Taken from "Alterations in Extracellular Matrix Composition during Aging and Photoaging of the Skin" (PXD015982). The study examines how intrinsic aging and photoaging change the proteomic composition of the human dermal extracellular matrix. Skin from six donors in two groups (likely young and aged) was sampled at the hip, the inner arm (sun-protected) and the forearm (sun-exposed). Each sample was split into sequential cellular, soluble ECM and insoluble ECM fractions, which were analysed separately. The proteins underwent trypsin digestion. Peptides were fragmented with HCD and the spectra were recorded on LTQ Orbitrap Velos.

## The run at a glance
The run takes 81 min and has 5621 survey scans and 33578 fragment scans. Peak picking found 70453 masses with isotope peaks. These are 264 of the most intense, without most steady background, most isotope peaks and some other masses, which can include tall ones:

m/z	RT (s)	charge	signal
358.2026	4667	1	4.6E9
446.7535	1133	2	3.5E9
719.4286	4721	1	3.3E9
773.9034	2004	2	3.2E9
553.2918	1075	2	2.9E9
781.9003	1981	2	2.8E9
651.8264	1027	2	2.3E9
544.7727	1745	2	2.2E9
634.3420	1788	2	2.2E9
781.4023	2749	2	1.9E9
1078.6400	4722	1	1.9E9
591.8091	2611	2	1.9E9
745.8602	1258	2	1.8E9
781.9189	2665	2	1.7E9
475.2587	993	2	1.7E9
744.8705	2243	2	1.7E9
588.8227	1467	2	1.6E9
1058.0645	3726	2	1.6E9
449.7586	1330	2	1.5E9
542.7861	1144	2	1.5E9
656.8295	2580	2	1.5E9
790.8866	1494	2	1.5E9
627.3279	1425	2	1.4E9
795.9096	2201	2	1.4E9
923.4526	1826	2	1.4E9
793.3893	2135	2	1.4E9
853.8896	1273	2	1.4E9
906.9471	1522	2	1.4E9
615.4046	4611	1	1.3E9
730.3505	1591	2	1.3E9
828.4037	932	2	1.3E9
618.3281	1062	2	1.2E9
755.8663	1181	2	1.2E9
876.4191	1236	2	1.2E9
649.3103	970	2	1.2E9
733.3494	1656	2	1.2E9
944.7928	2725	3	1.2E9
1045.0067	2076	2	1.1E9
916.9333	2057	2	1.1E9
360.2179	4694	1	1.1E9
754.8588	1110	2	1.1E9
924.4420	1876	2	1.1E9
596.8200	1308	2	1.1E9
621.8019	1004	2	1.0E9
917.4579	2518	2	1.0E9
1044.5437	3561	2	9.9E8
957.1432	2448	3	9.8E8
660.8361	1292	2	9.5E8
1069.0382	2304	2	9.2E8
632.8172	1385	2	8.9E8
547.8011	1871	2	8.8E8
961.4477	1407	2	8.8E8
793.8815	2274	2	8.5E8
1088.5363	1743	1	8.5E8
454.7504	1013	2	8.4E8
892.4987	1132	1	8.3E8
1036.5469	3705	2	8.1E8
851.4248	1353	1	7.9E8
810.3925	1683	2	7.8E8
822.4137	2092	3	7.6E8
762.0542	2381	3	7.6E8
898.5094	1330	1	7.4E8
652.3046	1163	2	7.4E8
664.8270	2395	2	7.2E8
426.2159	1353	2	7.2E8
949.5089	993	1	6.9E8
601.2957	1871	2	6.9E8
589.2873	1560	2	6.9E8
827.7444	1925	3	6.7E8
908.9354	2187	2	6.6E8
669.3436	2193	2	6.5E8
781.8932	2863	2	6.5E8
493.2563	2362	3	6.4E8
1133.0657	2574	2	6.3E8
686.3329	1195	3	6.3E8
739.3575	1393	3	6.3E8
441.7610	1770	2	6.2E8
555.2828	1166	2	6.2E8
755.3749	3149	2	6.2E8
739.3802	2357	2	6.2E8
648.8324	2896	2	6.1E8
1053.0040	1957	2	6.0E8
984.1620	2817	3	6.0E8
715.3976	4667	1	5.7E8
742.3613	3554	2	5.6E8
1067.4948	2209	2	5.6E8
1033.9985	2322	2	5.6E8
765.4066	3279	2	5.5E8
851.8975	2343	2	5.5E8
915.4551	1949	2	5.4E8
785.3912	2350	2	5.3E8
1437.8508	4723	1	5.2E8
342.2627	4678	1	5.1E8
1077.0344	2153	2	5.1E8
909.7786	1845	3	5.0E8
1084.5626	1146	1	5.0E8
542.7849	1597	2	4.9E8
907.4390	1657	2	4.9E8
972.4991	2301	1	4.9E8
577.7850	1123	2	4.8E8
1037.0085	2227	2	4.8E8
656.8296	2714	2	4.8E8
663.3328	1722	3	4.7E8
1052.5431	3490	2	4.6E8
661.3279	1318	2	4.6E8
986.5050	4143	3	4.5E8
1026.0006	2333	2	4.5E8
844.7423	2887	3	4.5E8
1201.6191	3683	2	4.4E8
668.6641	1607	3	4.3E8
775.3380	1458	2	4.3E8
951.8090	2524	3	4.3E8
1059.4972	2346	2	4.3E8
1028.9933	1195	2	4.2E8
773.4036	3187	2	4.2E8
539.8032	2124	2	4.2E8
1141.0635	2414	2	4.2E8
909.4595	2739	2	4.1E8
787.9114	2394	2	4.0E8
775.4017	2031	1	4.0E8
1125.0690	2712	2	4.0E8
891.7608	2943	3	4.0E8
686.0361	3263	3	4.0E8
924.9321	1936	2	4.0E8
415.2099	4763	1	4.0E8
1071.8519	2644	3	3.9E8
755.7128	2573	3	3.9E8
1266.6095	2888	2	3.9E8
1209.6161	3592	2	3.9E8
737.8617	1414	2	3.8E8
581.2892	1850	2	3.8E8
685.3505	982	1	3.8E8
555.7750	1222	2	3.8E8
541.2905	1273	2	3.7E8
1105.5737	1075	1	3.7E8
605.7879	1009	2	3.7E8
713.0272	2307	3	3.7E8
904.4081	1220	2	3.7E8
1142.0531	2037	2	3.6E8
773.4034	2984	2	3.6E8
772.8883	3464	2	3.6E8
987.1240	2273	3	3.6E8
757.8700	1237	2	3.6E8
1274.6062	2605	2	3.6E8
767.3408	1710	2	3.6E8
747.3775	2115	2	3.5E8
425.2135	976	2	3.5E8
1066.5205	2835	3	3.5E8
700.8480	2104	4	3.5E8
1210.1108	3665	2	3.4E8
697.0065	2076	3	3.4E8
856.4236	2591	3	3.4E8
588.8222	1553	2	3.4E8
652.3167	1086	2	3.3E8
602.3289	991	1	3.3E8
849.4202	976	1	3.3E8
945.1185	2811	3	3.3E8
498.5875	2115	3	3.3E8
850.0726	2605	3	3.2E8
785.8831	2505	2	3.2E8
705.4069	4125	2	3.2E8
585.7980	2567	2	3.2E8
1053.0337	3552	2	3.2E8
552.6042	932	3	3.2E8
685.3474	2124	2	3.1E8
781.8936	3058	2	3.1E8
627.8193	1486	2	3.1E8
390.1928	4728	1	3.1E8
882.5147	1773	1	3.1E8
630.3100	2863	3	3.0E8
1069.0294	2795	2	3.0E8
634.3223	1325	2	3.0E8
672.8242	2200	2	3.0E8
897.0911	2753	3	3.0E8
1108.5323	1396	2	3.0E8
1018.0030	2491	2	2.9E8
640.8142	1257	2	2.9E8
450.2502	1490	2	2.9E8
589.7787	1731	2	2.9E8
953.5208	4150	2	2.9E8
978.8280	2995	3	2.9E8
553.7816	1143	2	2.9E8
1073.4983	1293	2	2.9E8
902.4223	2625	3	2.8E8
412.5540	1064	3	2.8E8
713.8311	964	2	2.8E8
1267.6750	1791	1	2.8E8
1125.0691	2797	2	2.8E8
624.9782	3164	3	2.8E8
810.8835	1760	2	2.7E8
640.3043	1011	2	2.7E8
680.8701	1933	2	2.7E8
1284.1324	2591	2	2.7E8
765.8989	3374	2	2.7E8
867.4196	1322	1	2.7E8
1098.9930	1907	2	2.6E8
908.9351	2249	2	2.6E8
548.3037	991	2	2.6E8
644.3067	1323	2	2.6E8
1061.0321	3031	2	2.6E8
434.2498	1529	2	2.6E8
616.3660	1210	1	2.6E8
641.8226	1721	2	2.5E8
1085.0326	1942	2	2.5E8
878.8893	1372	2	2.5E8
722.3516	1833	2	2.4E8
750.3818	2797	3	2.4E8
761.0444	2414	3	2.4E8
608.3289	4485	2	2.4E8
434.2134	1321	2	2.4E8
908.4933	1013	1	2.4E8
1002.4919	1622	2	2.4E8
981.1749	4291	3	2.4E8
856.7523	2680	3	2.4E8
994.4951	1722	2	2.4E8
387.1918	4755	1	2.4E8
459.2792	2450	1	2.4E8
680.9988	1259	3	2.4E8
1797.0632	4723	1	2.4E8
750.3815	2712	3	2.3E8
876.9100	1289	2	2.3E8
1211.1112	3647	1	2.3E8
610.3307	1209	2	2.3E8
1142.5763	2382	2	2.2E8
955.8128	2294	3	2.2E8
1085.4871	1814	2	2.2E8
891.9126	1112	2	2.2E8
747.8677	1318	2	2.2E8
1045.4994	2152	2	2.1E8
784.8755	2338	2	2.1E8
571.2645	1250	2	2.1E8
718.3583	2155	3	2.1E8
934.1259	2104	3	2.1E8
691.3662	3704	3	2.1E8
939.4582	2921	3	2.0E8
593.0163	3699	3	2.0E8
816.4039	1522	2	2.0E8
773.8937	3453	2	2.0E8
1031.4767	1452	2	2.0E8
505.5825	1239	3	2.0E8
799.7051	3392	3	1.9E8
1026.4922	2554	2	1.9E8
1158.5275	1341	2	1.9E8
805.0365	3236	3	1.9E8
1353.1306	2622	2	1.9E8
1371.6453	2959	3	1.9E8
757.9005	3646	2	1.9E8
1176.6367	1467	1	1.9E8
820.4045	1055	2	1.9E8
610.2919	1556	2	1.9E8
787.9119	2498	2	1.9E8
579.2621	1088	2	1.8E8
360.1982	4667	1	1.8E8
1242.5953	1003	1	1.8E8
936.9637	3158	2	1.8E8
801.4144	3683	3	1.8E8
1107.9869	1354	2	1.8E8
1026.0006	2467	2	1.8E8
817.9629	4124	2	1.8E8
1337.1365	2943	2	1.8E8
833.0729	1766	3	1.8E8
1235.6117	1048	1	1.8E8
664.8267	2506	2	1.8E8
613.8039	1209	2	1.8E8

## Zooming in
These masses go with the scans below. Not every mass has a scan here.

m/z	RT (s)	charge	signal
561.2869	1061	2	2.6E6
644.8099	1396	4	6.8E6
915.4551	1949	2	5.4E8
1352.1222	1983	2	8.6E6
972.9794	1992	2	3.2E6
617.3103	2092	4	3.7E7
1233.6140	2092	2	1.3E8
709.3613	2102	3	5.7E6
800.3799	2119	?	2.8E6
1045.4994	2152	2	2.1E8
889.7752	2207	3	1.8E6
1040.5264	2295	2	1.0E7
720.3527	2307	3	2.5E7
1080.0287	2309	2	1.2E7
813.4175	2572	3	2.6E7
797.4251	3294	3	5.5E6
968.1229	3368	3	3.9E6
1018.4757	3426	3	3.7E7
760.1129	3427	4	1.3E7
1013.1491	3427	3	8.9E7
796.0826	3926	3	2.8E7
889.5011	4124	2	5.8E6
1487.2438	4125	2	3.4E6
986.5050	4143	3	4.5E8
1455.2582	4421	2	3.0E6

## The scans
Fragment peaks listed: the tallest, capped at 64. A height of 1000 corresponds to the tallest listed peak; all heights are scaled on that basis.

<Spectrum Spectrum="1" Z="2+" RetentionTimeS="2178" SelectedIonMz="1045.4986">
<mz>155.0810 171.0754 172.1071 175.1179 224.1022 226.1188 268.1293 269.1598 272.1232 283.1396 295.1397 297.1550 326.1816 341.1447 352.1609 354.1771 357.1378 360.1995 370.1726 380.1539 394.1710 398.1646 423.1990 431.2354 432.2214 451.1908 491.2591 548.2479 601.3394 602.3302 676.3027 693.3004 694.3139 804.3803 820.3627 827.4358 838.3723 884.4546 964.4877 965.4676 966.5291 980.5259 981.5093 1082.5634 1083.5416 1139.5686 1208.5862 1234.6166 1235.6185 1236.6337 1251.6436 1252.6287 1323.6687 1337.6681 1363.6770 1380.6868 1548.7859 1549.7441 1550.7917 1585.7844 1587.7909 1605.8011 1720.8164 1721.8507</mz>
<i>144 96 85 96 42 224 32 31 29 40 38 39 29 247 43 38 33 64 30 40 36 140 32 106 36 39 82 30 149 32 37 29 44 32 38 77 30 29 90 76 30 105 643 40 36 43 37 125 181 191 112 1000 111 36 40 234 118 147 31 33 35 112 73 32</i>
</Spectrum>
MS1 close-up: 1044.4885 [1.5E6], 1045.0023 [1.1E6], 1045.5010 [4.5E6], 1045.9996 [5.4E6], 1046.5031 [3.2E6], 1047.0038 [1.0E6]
Explained peaks:
175.1179  y1 +R
360.1995  y3 +GQ
1252.6287  y13
1323.6687  y14 +A
1380.6868  y15 +G
1548.7859  y17 +PA
1605.8011  y18 +G
1720.8164  y19 +D
370.1726  b5
838.3723  b11
1234.6166  y13-18
1587.7909  y18-18
224.1022  b3-18
352.1609  b5-18
820.3627  b11-18
226.1188  internal-PGA
283.1396  internal-GPAG
297.1550  internal-PAGA
341.1447  internal-PGAD
398.1646  internal-PGADG
1235.6185  y13-18 isotope
Best hit: GSPGADGPAGAPGTPGPQ(+0.98)GISGQR (leaning, 75%)

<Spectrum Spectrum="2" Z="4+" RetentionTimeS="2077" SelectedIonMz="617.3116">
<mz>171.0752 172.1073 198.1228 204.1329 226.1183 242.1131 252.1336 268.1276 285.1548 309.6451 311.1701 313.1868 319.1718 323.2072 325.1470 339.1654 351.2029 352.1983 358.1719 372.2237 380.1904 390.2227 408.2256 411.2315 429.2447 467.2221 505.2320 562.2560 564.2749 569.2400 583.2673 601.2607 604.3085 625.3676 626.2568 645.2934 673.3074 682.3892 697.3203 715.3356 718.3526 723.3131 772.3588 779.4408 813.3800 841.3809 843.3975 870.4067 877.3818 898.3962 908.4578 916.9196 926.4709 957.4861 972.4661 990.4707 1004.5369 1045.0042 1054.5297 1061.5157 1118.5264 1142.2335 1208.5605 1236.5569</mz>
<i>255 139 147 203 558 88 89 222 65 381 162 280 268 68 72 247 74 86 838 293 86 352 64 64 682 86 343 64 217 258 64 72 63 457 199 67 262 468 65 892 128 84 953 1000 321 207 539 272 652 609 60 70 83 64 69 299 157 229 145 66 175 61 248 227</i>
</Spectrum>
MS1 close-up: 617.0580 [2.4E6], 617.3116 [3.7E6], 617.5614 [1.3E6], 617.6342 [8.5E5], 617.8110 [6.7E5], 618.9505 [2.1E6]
Explained peaks:
204.1329  y2 +GK
372.2237  y4 +PA
429.2447  y5 +G
625.3676  y7 +PV
313.1868  y7^2+
682.3892  y8 +G
779.4408  y9 +P
390.2227  y9^2+
1004.5369  y12 +PGA
583.2673  b13^2+
1236.5569  b14 +A
1208.5605  a14
226.1183  internal-PGA
242.1131  internal-GPS
252.1336  internal-GPP
311.1701  internal-GPVG
339.1654  internal-PSGP
351.2029  internal-PGPV
380.1904  internal-PGAPG
408.2256  internal-PGPVG
Best hit: GDRGETGPSGPPGAPGAPGAPGPVGPAGK via the M+1 peak (fairly confident, 90%)

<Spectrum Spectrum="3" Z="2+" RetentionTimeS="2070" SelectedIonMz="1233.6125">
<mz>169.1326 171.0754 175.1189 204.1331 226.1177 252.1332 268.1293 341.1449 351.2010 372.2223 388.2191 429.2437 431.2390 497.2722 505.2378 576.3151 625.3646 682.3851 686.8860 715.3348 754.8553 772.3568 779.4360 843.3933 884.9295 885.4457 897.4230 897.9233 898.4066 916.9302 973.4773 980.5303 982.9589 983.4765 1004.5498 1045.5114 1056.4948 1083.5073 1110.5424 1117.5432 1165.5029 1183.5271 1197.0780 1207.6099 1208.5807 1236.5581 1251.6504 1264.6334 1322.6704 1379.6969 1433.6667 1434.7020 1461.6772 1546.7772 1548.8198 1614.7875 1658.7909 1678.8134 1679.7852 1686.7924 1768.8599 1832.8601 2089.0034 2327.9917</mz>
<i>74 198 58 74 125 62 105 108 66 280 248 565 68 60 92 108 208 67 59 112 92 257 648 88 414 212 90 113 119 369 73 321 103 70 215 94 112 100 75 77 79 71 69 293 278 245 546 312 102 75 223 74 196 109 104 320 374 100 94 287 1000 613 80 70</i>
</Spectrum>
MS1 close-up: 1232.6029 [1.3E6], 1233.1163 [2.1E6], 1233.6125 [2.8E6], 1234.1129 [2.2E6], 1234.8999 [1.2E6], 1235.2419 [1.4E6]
Explained peaks:
204.1331  y2 +GK
372.2223  y4 +PA
429.2437  y5 +G
625.3646  y7 +PV
682.3851  y8 +G
779.4360  y9 +P
1004.5498  y12 +PGA
1236.5581  b14
1461.6772  b17 +PGA
1686.7924  b20 +PGA
1433.6667  a17
1658.7909  a20
226.1177  internal-PGA
252.1332  internal-GPP
351.2010  internal-PGPV
Best hit: GDRGETGPSGPPGAPGAPGAPGPVGPAGK via the M+1 peak (fairly confident, 90%)

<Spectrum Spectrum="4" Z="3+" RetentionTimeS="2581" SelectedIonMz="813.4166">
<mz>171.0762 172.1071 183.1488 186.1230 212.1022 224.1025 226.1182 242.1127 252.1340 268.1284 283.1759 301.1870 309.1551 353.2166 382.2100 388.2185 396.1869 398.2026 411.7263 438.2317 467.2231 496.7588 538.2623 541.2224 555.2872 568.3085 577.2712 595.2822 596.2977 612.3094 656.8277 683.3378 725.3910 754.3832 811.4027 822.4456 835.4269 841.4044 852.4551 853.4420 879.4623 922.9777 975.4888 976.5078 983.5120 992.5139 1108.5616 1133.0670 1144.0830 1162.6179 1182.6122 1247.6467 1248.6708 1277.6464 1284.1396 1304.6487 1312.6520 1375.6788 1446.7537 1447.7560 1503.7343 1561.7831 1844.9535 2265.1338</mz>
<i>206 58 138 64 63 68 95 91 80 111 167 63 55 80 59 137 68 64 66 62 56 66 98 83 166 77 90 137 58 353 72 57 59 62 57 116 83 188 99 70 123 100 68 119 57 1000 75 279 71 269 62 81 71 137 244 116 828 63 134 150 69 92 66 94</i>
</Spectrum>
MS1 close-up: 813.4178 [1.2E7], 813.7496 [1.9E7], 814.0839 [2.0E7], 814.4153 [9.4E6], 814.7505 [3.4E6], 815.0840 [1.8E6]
Explained peaks:
555.2872  y5
612.3094  y6 +G
725.3910  y7 +I
822.4456  y8 +P
411.7263  y8^2+
879.4623  y9 +G
992.5139  y10 +P(+15.99)
496.7588  y10^2+
1162.6179  y12 +GL
1561.7831  y16
252.1340  b3 +GPP
309.1551  b4 +G
396.1869  b5 +S
467.2231  b6 +A
595.2822  b8 +GA
538.2623  y5-17
975.4888  y10-17
577.2712  b8-18
224.1025  internal-PGS-18
226.1182  internal-GAP
242.1127  internal-PGS
268.1284  internal-P(+15.99)GP
283.1759  internal-PGK
398.2026  internal-PGKD
438.2317  internal-P(+15.99)GPIG
568.3085  internal-PGKDGL
Best hit: GPPGSAGAPGKDGLNGLP(+15.99)GPIGPP(+15.99)GP(+15.99)R (doubtful, 35%) / GPPGSAGAPGKDGLNGLP(+15.99)GPIGP(+15.99)P(+15.99)GPR (doubtful, 35%)

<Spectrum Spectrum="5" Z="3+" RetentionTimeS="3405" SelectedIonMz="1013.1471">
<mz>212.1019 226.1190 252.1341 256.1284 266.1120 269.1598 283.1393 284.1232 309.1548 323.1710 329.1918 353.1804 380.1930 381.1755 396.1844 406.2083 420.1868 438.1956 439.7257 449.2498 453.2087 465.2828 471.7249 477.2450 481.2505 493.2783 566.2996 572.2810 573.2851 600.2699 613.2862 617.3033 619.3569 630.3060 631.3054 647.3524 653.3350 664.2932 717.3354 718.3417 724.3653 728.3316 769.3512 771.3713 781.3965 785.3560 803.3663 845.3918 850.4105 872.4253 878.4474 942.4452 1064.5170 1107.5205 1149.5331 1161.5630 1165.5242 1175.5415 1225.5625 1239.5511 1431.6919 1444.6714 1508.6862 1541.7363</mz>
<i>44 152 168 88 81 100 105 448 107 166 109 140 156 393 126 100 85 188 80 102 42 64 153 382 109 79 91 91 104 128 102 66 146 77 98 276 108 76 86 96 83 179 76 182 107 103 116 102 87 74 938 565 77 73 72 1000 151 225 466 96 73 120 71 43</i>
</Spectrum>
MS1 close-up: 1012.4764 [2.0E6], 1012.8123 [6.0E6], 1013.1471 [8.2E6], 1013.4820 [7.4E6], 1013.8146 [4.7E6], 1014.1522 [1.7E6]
Explained peaks:
329.1918  y3 +GPR
845.3918  y9
942.4452  y10 +P
471.7249  y10^2+
1225.5625  y13 +PGE
613.2862  y13^2+
1508.6862  y16 +PGE
803.3663  y17^2+ +P
1431.6919  b16
Best hit: GIPGPPGSPGPQGFQGPPGEPGEPGSSGPMGPR via the M+1 peak (tentative, 60%)

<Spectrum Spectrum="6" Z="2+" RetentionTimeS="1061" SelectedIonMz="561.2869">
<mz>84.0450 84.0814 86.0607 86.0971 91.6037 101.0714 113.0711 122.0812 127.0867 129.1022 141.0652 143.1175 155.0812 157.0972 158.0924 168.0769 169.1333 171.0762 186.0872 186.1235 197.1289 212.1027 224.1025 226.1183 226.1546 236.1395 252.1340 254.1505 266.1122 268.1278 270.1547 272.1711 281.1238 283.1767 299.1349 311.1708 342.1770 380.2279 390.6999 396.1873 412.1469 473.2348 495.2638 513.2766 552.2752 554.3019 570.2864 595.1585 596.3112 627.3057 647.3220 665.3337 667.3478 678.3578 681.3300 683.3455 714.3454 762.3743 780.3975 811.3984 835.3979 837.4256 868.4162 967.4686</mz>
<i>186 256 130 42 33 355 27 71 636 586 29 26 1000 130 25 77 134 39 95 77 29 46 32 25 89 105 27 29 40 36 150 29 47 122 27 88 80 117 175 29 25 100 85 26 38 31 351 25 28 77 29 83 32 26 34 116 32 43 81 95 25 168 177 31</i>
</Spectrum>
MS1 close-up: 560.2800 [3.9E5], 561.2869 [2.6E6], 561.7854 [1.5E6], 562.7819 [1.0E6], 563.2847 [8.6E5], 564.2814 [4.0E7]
Explained peaks:
473.2348  y5
570.2864  y6 +P
627.3057  y7 +G
714.3454  y8 +S
811.3984  y9 +P
868.4162  y10 +G
967.4686  y11 +V
155.0812  b2 +GP
254.1505  b3 +V
311.1708  b4 +G
495.2638  b6 +PS
552.2752  b7 +G
236.1395  b3-18
127.0867  a2
226.1546  a3
283.1767  a4
129.1022  internal-VG-28
157.0972  internal-VG
169.1333  internal-PV-28
186.1235  internal-GK
197.1289  internal-PV
252.1340  internal-GPP
299.1349  internal-GPSG
380.2279  internal-PPGK
84.0814  immonium K-17
Best hit: GPVGPSGPPGKDG (fairly confident, 90%)

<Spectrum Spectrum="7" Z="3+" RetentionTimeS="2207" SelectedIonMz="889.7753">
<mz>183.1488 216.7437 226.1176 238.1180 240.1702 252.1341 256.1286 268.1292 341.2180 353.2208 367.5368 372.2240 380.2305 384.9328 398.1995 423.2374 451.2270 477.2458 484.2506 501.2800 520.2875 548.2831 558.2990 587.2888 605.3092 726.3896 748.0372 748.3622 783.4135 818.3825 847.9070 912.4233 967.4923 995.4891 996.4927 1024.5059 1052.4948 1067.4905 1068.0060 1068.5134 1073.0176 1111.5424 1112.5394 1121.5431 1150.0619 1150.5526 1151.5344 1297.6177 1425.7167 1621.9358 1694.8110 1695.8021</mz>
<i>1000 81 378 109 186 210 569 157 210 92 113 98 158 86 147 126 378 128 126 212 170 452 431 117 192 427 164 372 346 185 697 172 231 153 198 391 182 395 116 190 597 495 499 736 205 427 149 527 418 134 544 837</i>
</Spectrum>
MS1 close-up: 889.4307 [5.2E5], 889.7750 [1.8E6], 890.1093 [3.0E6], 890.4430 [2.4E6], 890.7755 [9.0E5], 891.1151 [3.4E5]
Explained peaks:
501.2800  y5
558.2990  y6 +G
726.3896  y8 +PA
783.4135  y9 +G
967.4923  y11 +PS
484.2506  y11^2+
1024.5059  y12 +G
1111.5424  y13 +S
1297.6177  y15 +GE
1425.7167  y16 +K
1694.8110  y19 +PGD
847.9070  y19^2+
1073.0176  y25^2+
1121.5431  y26^2+ +P
1150.0619  y27^2+ +G
256.1286  b3 +TGP
1112.5394  y26-18^2+
238.1180  b3-18
226.1176  internal-GPA
252.1341  internal-GPP
451.2270  internal-PGPAGA
477.2458  internal-PPGPAG
1695.8021  y19 isotope
Best hit: TGPIGPPGPAGAPGDKGESGPSGPAGPTGAR (fairly confident, 90%)

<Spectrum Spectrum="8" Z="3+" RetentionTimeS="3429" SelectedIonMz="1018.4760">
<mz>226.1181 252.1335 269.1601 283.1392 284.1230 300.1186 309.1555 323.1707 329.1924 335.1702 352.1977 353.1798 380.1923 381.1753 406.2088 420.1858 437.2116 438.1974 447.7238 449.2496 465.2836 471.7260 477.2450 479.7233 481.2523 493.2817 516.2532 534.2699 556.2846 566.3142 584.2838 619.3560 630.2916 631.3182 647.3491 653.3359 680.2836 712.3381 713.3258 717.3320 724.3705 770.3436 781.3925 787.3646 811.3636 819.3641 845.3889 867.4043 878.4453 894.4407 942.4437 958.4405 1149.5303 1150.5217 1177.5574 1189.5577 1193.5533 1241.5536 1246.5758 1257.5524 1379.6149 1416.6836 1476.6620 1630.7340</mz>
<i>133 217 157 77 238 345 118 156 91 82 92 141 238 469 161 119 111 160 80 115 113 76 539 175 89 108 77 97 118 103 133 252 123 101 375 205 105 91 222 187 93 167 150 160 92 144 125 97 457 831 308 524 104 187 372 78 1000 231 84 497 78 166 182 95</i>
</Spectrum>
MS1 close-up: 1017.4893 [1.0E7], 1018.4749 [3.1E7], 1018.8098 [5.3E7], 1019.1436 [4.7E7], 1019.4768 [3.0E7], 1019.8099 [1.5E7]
Explained peaks:
329.1924  y3 +GPR
717.3320  y7
958.4405  y10 +PGS
479.7233  y10^2+
1241.5536  y13 +PGE
811.3636  y17^2+
653.3359  y7-64
894.4407  y10-64
447.7238  y10-64^2+
1177.5574  y13-64
Best hit: GIPGPPGSPGPQGFQGPPGEPGEPGSSGPM(+15.99)GPR via the M+1 peak (doubtful, 35%) / GIPGPPGSPGPQGFQGPPGEPGEPGSSGP(+15.99)MGPR via the M+1 peak (doubtful, 15%)

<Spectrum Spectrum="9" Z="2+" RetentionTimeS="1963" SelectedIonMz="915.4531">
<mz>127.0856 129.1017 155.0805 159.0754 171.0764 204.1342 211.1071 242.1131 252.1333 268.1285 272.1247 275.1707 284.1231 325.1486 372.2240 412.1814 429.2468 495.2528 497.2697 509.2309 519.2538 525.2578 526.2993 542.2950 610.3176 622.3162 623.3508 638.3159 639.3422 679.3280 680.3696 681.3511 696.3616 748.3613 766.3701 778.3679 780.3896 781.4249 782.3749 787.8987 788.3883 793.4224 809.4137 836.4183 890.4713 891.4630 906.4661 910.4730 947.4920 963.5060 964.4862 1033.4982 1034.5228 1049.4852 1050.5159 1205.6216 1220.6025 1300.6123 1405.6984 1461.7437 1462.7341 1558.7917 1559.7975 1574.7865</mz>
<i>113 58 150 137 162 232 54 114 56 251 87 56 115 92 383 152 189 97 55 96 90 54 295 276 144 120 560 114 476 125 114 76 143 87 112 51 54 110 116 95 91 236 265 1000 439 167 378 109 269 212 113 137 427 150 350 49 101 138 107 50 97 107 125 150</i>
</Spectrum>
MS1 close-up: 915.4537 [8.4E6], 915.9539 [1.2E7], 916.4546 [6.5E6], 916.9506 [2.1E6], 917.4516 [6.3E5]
Explained peaks:
204.1342  y2 +GK
275.1707  y3 +A
372.2240  y4 +P
429.2468  y5 +G
542.2950  y6 +P(+15.99)
639.3422  y7 +P
696.3616  y8 +G
809.4137  y9 +P(+15.99)
906.4661  y10 +P
963.5060  y11 +G
1050.5159  y12 +S
1461.7437  y17
1574.7865  y18 +P(+15.99)
787.8987  y18^2+
836.4183  y19^2+ +P
159.0754  b2 +TG
780.3896  b9
129.1017  y1-18
525.2578  y6-17
622.3162  y7-17
679.3280  y8-17
1033.4982  y12-17
127.0856  internal-GP-28
155.0805  internal-GP
171.0764  internal-P(+15.99)G
211.1071  internal-PP(+15.99)
242.1131  internal-GPS
268.1285  internal-GPP(+15.99)
325.1486  internal-GPP(+15.99)G
412.1814  internal-P(+15.99)GPSG
Best hit: TGPP(+15.99)GPSGISGPP(+15.99)GPP(+15.99)GPAGK (tentative, 50%) / TGPP(+15.99)GPSGISGP(+15.99)P(+15.99)GPPGPAGK (doubtful, 10%)

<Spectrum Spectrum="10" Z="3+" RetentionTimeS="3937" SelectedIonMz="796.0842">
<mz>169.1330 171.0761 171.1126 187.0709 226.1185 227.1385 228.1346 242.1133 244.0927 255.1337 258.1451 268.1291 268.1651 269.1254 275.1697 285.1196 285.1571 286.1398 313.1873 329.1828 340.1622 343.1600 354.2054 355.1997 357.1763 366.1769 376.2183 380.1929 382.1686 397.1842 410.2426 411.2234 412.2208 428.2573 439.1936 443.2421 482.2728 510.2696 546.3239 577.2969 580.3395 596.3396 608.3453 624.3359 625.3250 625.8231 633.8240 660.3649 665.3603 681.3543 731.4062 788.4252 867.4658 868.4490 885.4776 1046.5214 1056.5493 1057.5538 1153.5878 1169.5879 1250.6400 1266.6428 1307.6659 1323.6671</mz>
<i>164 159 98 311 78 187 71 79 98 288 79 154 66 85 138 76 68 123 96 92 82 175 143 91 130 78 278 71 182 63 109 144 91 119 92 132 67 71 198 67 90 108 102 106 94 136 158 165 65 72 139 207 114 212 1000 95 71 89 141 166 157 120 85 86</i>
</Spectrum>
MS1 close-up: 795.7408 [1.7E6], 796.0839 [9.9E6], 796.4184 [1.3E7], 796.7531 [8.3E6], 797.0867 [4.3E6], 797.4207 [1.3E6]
Explained peaks:
275.1697  y3 +GAK
376.2183  y4 +T
546.3239  y6 +GL
660.3649  y7 +N
731.4062  y8 +A
788.4252  y9 +G
885.4776  y10 +P
443.2421  y10^2+
1056.5493  y12 +GN
1153.5878  y13 +P
577.2969  y13^2+
1250.6400  y14 +P
625.8231  y14^2+
1307.6659  y15 +G
187.0709  b2 +GE
286.1398  b3 +V
343.1600  b4 +G
867.4658  y10-18
868.4490  y10-17
268.1291  b3-18
258.1451  a3
171.0761  internal-P(+15.99)G
171.1126  internal-GL
226.1185  internal-PGA
227.1385  internal-LP(+15.99)
242.1133  internal-SGP
269.1254  internal-PGN
285.1571  internal-NGL
329.1828  internal-GLTG
340.1622  internal-NPGA
355.1997  internal-LSGP
366.1769  internal-PPGN
397.1842  internal-PGANG
510.2696  internal-PGANGL
1057.5538  y12 isotope
Best hit: GEVGLP(+15.99)GLSGPVGPPGNPGANGLTGAK (tentative, 55%) / GEVGLPGLSGPVGPP(+15.99)GNPGANGLTGAK (doubtful, 15%)

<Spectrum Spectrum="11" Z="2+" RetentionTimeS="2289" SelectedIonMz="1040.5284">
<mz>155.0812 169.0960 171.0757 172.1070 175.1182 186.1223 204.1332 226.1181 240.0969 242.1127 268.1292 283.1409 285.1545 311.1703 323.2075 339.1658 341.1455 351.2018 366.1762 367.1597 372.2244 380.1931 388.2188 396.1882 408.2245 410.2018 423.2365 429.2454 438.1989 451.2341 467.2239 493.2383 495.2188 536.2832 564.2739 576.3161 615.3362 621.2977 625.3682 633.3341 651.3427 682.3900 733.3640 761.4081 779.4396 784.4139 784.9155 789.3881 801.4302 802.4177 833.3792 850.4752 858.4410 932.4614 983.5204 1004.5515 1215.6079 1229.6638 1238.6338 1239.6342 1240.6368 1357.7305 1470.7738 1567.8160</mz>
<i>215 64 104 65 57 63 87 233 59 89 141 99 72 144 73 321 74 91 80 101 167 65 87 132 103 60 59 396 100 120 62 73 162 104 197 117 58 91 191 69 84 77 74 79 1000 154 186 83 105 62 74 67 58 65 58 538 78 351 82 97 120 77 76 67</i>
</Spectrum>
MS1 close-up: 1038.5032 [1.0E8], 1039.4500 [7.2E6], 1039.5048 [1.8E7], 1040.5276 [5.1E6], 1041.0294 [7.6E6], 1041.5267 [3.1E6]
Explained peaks:
204.1332  y2 +GK
372.2244  y4 +PA
429.2454  y5 +G
625.3682  y7 +PV
682.3900  y8 +G
779.4396  y9 +P
850.4752  y10 +A
1004.5515  y12 +PG
1229.6638  y15 +PGA
615.3362  y15^2+
1357.7305  y17 +GA
186.1223  y2-18
367.1597  b4-18
833.3792  b10-18
226.1181  internal-PGA
242.1127  internal-GPS
283.1409  internal-GAPG
311.1703  internal-GPVG
339.1658  internal-PSGP
351.2018  internal-PGPV
380.1931  internal-PGAPG
408.2245  internal-PGPVG
493.2383  internal-PSGPPG
Best hit: ETGPSGPPGAPGAPGAPGPVGPAGK (fairly confident, 90%)

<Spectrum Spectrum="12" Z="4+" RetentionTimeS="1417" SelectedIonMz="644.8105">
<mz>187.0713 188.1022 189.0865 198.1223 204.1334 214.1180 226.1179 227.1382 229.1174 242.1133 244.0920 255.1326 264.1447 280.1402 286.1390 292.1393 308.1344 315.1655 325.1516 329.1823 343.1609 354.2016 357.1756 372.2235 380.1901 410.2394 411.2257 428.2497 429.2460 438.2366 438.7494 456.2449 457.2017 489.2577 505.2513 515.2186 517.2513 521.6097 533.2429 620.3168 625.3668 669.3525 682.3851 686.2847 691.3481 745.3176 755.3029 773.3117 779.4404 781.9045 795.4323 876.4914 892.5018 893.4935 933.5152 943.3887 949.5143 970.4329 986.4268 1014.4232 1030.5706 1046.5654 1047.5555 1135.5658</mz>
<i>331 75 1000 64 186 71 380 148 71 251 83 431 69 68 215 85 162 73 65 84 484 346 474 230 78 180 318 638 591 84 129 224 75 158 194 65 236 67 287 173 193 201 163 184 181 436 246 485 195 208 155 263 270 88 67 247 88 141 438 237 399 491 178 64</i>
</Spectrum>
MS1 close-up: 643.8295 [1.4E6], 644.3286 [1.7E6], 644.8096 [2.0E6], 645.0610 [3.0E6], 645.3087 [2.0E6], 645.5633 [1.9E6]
Explained peaks:
204.1334  y2 +GK
372.2235  y4 +PA
429.2460  y5 +G
625.3668  y7 +PV
682.3851  y8 +G
779.4404  y9 +P
876.4914  y10 +P
438.7494  y10^2+
933.5152  y11 +G
1046.5654  y12 +P(+15.99)
669.3525  y15^2+ +PGH
489.2577  y17^3+ +GA
781.9045  y18^2+ +P
521.6097  y18^3+
515.2186  b5
686.2847  b7 +NG
773.3117  b8 +S
943.3887  b10 +P(+15.99)G
1014.4232  b11 +A
755.3029  b8-18
745.3176  a8
986.4268  a11
226.1179  internal-GAP
242.1133  internal-P(+15.99)GA
292.1393  internal-PGH
308.1344  internal-GHP(+15.99)
380.1901  internal-PGAPG
517.2513  internal-PGAPGH
Best hit: GDRGENGSP(+15.99)GAPGAPGHP(+15.99)GPPGPVGPAGK (doubtful, 35%) / GDRGENGSP(+15.99)GAPGAP(+15.99)GHPGPPGPVGPAGK (doubtful, 35%)

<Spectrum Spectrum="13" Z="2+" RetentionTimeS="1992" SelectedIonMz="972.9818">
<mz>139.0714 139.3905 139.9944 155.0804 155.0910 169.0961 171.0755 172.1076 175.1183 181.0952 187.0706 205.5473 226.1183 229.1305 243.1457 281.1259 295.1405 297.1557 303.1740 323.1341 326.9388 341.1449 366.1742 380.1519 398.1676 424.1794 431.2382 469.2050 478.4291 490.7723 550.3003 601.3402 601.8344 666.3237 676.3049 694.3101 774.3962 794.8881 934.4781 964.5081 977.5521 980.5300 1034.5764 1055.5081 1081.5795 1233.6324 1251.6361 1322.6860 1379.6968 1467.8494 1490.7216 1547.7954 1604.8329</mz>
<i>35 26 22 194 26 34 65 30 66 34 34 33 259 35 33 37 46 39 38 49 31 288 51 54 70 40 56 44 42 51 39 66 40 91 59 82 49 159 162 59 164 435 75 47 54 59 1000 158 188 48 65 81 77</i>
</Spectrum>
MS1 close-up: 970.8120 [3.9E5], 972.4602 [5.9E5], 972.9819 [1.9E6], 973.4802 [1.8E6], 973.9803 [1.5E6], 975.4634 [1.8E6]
Explained peaks:
175.1183  y1 +R
303.1740  y2 +Q
1251.6361  y13
1322.6860  y14 +A
1379.6968  y15 +G
1547.7954  y17 +PA
774.3962  y17^2+
1604.8329  y18 +G
155.0804  b2 +PG
226.1183  b3 +A
341.1449  b4 +D
398.1676  b5 +G
694.3101  b9
1233.6324  y13-18
323.1341  b4-18
380.1519  b5-18
676.3049  b9-18
169.0961  internal-PA
187.0706  internal-AD
297.1557  internal-PAGA
550.3003  internal-PGPQGI
Best hit: PGADGPAGAPGTPGPQGISGQR (fairly confident, 90%)

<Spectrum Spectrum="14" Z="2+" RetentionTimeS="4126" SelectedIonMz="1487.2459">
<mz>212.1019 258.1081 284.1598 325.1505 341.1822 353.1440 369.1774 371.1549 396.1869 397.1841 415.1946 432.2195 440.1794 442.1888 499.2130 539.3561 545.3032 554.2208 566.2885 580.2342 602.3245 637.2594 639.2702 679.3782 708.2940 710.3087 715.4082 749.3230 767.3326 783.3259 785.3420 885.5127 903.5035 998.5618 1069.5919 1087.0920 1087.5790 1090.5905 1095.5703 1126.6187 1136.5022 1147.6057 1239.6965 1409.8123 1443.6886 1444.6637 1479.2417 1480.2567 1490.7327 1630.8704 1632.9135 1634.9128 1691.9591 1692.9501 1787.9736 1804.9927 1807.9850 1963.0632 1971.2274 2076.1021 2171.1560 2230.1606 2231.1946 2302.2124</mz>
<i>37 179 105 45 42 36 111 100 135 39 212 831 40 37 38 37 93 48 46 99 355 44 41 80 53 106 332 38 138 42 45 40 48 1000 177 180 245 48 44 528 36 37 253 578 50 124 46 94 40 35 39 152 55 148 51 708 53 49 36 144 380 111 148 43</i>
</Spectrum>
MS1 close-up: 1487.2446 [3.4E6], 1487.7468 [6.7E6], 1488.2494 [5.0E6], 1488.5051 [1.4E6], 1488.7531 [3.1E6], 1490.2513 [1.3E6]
Explained peaks:
432.2195  y4
545.3032  y5 +L
602.3245  y6 +G
715.4082  y7 +L
885.5127  y9 +GI
998.5618  y10 +P(+15.99)
1069.5919  y11 +A
1126.6187  y12 +G
1239.6965  y13 +L
1409.8123  y15 +GL
1634.9128  y17 +PQ
1804.9927  y19 +P(+15.99)G
1963.0632  y21 +GT
2076.1021  y22 +P(+15.99)
499.2130  b6
785.3420  b10
415.1946  y4-17
1787.9736  y19-17
2171.1560  y23-18
639.2702  b8-18
710.3087  b9-18
767.3326  b10-18
258.1081  internal-GEA
284.1598  internal-P(+15.99)GI
341.1822  internal-GLP(+15.99)G
369.1774  internal-TP(+15.99)GP
371.1549  internal-PSGE
396.1869  internal-P(+15.99)GPQ
442.1888  internal-PSGEA
566.2885  internal-P(+15.99)GPQGL
Best hit: GPSGEAGTAGP(+15.99)P(+15.99)GTP(+15.99)GPQGLLGAP(+15.99)GILGLP(+15.99)GSR (leaning, 70%)

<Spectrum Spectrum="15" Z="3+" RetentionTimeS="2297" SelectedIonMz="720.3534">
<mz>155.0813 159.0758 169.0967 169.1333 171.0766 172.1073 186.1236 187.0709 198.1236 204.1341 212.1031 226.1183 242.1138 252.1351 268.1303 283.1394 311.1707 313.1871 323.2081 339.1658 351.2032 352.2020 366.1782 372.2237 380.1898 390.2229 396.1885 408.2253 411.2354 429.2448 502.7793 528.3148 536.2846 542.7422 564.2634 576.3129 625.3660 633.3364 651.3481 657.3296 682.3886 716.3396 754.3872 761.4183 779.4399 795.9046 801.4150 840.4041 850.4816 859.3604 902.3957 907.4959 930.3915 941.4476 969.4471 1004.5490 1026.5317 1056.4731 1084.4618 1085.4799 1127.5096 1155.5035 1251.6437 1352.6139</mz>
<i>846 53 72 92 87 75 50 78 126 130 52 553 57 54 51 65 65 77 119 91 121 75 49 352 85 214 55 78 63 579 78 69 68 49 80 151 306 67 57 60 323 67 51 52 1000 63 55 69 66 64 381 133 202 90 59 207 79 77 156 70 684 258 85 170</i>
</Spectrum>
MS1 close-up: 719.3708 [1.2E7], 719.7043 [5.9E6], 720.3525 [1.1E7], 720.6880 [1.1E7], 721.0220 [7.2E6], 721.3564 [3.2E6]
Relative to scan 11, this peptide measures about 79.00 Da heavier. Shared peaks include scan 11's y2, y4, y5, y7, y8, y9, y10 and y12.
Explained peaks:
204.1341  y2 +GK
372.2237  y4 +PA
429.2448  y5 +G
528.3148  y6 +V
625.3660  y7 +P
313.1871  y7^2+
682.3886  y8 +G
779.4399  y9 +P
390.2229  y9^2+
850.4816  y10 +A
907.4959  y11 +G
1004.5490  y12 +P
502.7793  y12^2+
859.3604  b10
930.3915  b11 +A
1084.4618  b13 +PG
1155.5035  b14 +A
186.1236  y2-18
902.3957  a11
1056.4731  a13
1127.5096  a14
155.0813  internal-GP
159.0758  internal-TG
169.0967  internal-AP
226.1183  internal-PGA
242.1138  internal-GPS
252.1351  internal-GPP
283.1394  internal-GAPG
311.1707  internal-GPVG
339.1658  internal-PSGP
351.2032  internal-PGPV
380.1898  internal-PGAPG
408.2253  internal-PGPVG
Best hit: GETGPSGPPGAPGAPGAPGPVGPAGK and a sodium ion in place of a proton (+21.982 Da), position not fixed by the fragments (fairly confident, 90%)

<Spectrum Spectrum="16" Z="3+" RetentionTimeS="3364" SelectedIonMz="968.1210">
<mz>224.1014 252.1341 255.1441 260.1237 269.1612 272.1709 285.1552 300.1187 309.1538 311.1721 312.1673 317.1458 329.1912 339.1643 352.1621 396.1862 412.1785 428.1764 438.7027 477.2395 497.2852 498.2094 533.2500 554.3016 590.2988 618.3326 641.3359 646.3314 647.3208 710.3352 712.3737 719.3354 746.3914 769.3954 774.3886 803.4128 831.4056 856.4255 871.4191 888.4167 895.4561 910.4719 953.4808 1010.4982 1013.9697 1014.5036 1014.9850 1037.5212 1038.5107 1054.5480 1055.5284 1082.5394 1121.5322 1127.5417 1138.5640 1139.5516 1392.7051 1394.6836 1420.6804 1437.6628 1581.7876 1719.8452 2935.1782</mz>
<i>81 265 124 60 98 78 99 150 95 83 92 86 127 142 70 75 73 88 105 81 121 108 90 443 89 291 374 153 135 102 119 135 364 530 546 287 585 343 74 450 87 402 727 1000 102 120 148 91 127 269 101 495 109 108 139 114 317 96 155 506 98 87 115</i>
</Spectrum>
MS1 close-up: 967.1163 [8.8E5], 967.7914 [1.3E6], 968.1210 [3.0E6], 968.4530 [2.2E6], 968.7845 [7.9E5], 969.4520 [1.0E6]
Explained peaks:
272.1709  y2 +PR
329.1912  y3 +G
497.2852  y5 +PA
554.3016  y6 +G
641.3359  y7 +S
712.3737  y8 +A
769.3954  y9 +G
856.4255  y10 +S
953.4808  y11 +P
477.2395  y11^2+
1010.4982  y12 +G
1138.5640  y13 +Q
1394.6836  b15
255.1441  y2-17
312.1673  y3-17
1121.5322  y13-17
1014.9850  b22-18^2+
252.1341  internal-GPP
309.1538  internal-GPPG
339.1643  internal-PGSP
396.1862  internal-PGSPG
Best hit: DRGFSGIQGPPGAPGSPGEQGPSGASGPAGPR (fairly confident, 90%)

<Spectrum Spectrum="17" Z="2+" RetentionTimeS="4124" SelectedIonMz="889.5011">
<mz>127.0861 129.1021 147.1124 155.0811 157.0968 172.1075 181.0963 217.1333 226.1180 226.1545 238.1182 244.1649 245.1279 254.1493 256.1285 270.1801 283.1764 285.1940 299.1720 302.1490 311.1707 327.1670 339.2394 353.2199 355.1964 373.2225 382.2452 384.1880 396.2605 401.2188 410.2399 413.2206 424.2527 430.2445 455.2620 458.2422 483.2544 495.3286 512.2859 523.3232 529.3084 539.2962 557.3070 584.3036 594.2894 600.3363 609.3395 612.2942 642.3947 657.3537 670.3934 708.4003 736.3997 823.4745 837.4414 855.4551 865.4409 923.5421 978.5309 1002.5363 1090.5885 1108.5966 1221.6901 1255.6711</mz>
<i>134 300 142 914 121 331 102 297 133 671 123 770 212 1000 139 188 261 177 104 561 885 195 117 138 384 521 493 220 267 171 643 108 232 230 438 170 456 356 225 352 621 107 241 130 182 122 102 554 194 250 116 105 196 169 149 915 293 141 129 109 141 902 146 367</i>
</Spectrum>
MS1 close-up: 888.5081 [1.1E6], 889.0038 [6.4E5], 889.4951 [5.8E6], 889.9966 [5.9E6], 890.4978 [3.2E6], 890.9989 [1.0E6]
Explained peaks:
529.3084  y5
1002.5363  y10
1255.6711  y13 +PGV
254.1493  b3 +VPG
353.2199  b4 +V
410.2399  b5 +G
523.3232  b6 +L
512.2859  y5-17
226.1545  a3
382.2452  a5
495.3286  a6
270.1801  internal-VGL
311.1707  internal-PGVG
355.1964  internal-LP(+15.99)GA
424.2527  internal-PGVGL
Best hit: VPGVGLPGVYPGGVLP(+15.99)GAR (doubtful, 35%)

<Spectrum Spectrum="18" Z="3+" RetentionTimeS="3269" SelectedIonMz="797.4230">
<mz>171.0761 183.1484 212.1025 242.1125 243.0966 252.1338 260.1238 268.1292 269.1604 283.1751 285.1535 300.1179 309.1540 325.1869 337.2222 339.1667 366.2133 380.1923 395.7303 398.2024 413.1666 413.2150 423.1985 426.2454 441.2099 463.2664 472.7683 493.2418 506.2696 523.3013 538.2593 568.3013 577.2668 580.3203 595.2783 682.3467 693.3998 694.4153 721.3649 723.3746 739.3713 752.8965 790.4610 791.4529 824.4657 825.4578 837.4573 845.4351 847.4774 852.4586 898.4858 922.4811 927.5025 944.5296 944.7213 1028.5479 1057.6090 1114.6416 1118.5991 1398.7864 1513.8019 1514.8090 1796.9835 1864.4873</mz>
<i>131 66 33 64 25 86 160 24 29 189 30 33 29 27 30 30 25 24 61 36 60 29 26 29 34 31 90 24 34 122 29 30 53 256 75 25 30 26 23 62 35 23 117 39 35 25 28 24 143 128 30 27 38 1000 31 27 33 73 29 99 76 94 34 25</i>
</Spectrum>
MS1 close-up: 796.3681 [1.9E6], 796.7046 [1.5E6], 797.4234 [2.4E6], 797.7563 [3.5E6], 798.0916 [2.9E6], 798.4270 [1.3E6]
Explained peaks:
426.2454  y4
523.3013  y5 +P
580.3203  y6 +G
693.3998  y7 +I
790.4610  y8 +P
395.7303  y8^2+
847.4774  y9 +G
944.5296  y10 +P
472.7683  y10^2+
1057.6090  y11 +L
1114.6416  y12 +G
1398.7864  y15 +GLN
1513.8019  y16 +D
898.4858  y19^2+ +PGK
1118.5991  y25^2+
252.1338  b3 +GPP
309.1540  b4 +G
595.2783  b8
506.2696  y5-17
927.5025  y10-17
577.2668  b8-18
242.1125  internal-PGS
283.1751  internal-PGK
285.1535  internal-GLN
325.1869  internal-GLPG
339.1667  internal-PPGS
398.2024  internal-PGKD
441.2099  internal-PGSAGA
1514.8090  y16 isotope
Best hit: GPPGSAGAPGKDGLNGLPGPIGPPGPR (confident, 98%)

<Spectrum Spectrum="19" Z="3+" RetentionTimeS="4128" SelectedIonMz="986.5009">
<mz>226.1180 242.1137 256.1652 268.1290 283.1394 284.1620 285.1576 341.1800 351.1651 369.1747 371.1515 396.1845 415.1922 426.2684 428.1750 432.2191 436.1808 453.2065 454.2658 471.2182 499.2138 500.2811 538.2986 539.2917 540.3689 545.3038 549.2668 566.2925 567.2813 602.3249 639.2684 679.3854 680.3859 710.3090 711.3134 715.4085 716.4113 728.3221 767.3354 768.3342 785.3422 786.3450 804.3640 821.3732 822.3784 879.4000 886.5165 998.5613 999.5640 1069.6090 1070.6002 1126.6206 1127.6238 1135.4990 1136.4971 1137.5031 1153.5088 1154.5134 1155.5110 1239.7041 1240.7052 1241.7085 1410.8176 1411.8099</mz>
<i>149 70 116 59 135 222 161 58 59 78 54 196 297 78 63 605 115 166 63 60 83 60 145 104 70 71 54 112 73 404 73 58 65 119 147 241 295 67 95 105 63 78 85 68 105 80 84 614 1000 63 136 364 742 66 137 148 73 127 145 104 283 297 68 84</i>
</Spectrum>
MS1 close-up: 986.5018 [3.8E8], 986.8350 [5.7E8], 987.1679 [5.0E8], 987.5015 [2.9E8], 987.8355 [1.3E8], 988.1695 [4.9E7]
Explained peaks:
432.2191  y4
545.3038  y5 +L
602.3249  y6 +G
715.4085  y7 +L
998.5613  y10 +P(+15.99)GI
1126.6206  y12 +GA
1239.7041  y13 +L
242.1137  b3 +GPS
428.1750  b5 +GE
499.2138  b6 +A
728.3221  b9 +GTA
785.3422  b10 +G
1153.5088  b14
415.1922  y4-17
639.2684  b8-18
710.3090  b9-18
767.3354  b10-18
1135.4990  b14-18
471.2182  a6
226.1180  internal-AGP
268.1290  internal-GPP(+15.99)
283.1394  internal-GPQ
284.1620  internal-P(+15.99)GI
341.1800  internal-GLP(+15.99)G
369.1747  internal-PP(+15.99)GT
396.1845  internal-P(+15.99)GPQ
453.2065  internal-P(+15.99)GPQG
454.2658  internal-P(+15.99)GILG
566.2925  internal-P(+15.99)GPQGL
Best hit: GPSGEAGTAGPP(+15.99)GTP(+15.99)GPQGLLGAP(+15.99)GILGLP(+15.99)GSR (doubtful, 35%)

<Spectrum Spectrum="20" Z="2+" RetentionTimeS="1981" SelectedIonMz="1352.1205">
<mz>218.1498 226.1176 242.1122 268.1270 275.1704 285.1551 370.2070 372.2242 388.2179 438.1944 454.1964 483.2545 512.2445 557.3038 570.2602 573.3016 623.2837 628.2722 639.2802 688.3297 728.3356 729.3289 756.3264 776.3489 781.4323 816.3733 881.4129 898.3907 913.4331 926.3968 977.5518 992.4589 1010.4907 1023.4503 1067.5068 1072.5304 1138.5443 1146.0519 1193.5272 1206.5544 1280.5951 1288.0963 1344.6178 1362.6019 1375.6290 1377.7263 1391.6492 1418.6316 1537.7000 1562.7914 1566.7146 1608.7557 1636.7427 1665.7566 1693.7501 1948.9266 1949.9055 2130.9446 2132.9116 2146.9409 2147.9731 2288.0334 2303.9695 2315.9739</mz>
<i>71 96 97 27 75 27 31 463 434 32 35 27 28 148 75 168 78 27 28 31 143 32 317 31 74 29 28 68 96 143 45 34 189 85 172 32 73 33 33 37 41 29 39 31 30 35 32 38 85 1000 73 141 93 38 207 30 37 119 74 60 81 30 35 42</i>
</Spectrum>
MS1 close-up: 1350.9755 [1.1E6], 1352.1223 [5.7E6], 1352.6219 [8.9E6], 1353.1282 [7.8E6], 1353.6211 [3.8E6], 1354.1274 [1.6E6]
Explained peaks:
218.1498  y2 +AK
275.1704  y3 +G
388.2179  y4 +P(+15.99)
573.3016  y6 +GQ
688.3297  y7 +D
816.3733  y9 +GA
913.4331  y10 +P
1010.4907  y11 +P
1067.5068  y12 +G
1138.5443  y13 +A
1288.0963  y28^2+
242.1122  b3 +GAP(+15.99)
570.2602  b6 +GDR
756.3264  b8 +GE
926.3968  b10 +P(+15.99)G
1023.4503  b11 +P
1193.5272  b13 +P(+15.99)G
1418.6316  b16 +PAG
1636.7427  b18 +FA
1693.7501  b19 +G
2130.9446  b24
370.2070  y4-18
728.3356  a8
1665.7566  a19
226.1176  internal-GPA
268.1270  internal-P(+15.99)GP
438.1944  internal-P(+15.99)GPP(+15.99)G
628.2722  internal-P(+15.99)GDRGE
Best hit: GAP(+15.99)GDRGEP(+15.99)GPP(+15.99)GPAGFAGPPGADGQP(+15.99)GAK (leaning, 70%)

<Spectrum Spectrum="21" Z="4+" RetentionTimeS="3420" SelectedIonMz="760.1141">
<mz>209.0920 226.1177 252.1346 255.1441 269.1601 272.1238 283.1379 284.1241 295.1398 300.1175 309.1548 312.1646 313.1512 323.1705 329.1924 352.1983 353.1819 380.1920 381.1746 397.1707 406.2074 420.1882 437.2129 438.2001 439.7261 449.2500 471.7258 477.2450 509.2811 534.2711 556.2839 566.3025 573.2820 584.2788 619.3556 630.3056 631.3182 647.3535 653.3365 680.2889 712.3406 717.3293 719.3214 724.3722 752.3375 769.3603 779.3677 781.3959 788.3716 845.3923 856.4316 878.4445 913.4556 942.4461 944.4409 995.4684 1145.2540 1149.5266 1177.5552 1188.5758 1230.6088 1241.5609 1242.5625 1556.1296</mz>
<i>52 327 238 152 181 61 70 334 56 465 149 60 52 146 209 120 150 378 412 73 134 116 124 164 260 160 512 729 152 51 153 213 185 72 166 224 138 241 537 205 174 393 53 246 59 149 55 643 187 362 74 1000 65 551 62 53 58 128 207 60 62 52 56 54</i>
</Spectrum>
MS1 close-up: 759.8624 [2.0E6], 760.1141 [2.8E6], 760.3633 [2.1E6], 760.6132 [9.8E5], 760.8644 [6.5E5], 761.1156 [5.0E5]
Explained peaks:
329.1924  y3 +GPR
788.3716  y8
845.3923  y9 +G
942.4461  y10 +P
471.7258  y10^2+
255.1441  y2-17
312.1646  y3-17
Best hit: GIPGPPGSPGPQGFQGPPGEPGEPGSSGPMGPR via the M+1 peak (tentative, 60%)

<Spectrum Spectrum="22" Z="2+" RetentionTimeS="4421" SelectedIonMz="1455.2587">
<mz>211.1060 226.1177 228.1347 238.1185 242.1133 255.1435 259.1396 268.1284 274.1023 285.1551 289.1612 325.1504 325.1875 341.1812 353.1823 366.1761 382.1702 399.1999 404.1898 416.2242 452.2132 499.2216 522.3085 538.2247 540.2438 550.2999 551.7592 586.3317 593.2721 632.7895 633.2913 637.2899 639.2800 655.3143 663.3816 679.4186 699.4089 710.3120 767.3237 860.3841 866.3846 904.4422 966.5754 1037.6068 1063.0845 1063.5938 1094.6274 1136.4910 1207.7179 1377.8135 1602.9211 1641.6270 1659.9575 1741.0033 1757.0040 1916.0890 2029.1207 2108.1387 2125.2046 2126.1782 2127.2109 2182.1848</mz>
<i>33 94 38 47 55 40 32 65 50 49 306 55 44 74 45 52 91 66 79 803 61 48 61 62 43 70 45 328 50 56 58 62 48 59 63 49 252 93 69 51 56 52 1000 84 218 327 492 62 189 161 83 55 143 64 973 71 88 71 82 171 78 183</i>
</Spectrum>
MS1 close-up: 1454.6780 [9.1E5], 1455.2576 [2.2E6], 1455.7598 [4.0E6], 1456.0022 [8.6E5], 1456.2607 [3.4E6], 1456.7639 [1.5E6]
Explained peaks:
416.2242  y4
586.3317  y6 +GL
699.4089  y7 +L
966.5754  y10 +PGI
1037.6068  y11 +A
1094.6274  y12 +G
1207.7179  y13 +L
1377.8135  y15 +GL
1602.9211  y17 +PQ
1659.9575  y18 +G
1757.0040  y19 +P
2125.2046  y23
1063.0845  y23^2+
2182.1848  y24 +G
242.1133  b3 +GPS
499.2216  b6 +GEA
399.1999  y4-17
2108.1387  y23-17
538.2247  b7-18
639.2800  b8-18
710.3120  b9-18
767.3237  b10-18
211.1060  internal-PP(+15.99)
226.1177  internal-PQ
268.1284  internal-GPP(+15.99)
274.1023  internal-SGE
325.1504  internal-GPP(+15.99)G
325.1875  internal-GLPG
353.1823  internal-TPGP
550.2999  internal-PGPQGL
1063.5938  y23^2+ isotope
Best hit: GPSGEAGTAGPP(+15.99)GTPGPQGLLGAPGILGLPGSR (doubtful, 35%)

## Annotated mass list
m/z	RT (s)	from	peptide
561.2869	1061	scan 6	GPVGPSGPPGKDG
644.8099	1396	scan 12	GDRGENGSP(+15.99)GAPGAPGHP(+15.99)GPPGPVGPAGK (only a guess)
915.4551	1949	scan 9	TGPP(+15.99)GPSGISGPP(+15.99)GPP(+15.99)GPAGK (uncertain)
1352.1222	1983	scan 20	GAP(+15.99)GDRGEP(+15.99)GPP(+15.99)GPAGFAGPPGADGQP(+15.99)GAK (uncertain)
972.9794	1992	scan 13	PGADGPAGAPGTPGPQGISGQR
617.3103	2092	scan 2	GDRGETGPSGPPGAPGAPGAPGPVGPAGK via the M+1 peak
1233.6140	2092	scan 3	GDRGETGPSGPPGAPGAPGAPGPVGPAGK via the M+1 peak
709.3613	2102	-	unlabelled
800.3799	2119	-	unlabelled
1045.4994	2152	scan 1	GSPGADGPAGAPGTPGPQ(+0.98)GISGQR (uncertain)
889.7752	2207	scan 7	TGPIGPPGPAGAPGDKGESGPSGPAGPTGAR
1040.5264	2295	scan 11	ETGPSGPPGAPGAPGAPGPVGPAGK
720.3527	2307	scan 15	GETGPSGPPGAPGAPGAPGPVGPAGK, carrying a sodium ion in place of a proton (+21.982 Da) at an undetermined site
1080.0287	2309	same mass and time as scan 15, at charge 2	GETGPSGPPGAPGAPGAPGPVGPAGK and a sodium ion in place of a proton (+21.982 Da), position not fixed by the fragments
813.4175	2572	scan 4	GPPGSAGAPGKDGLNGLP(+15.99)GPIGPP(+15.99)GP(+15.99)R (only a guess)
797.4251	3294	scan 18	GPPGSAGAPGKDGLNGLPGPIGPPGPR
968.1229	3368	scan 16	DRGFSGIQGPPGAPGSPGEQGPSGASGPAGPR
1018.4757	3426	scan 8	GIPGPPGSPGPQGFQGPPGEPGEPGSSGPM(+15.99)GPR via the M+1 peak (only a guess)
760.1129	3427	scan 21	GIPGPPGSPGPQGFQGPPGEPGEPGSSGPMGPR via the M+1 peak (uncertain)
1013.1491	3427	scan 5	GIPGPPGSPGPQGFQGPPGEPGEPGSSGPMGPR via the M+1 peak (uncertain)
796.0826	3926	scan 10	GEVGLP(+15.99)GLSGPVGPPGNPGANGLTGAK (uncertain)
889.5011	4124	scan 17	VPGVGLPGVYPGGVLP(+15.99)GAR (only a guess)
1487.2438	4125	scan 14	GPSGEAGTAGP(+15.99)P(+15.99)GTP(+15.99)GPQGLLGAP(+15.99)GILGLP(+15.99)GSR (uncertain)
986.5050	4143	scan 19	GPSGEAGTAGPP(+15.99)GTP(+15.99)GPQGLLGAP(+15.99)GILGLP(+15.99)GSR (only a guess)
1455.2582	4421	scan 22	GPSGEAGTAGPP(+15.99)GTPGPQGLLGAPGILGLPGSR (only a guess)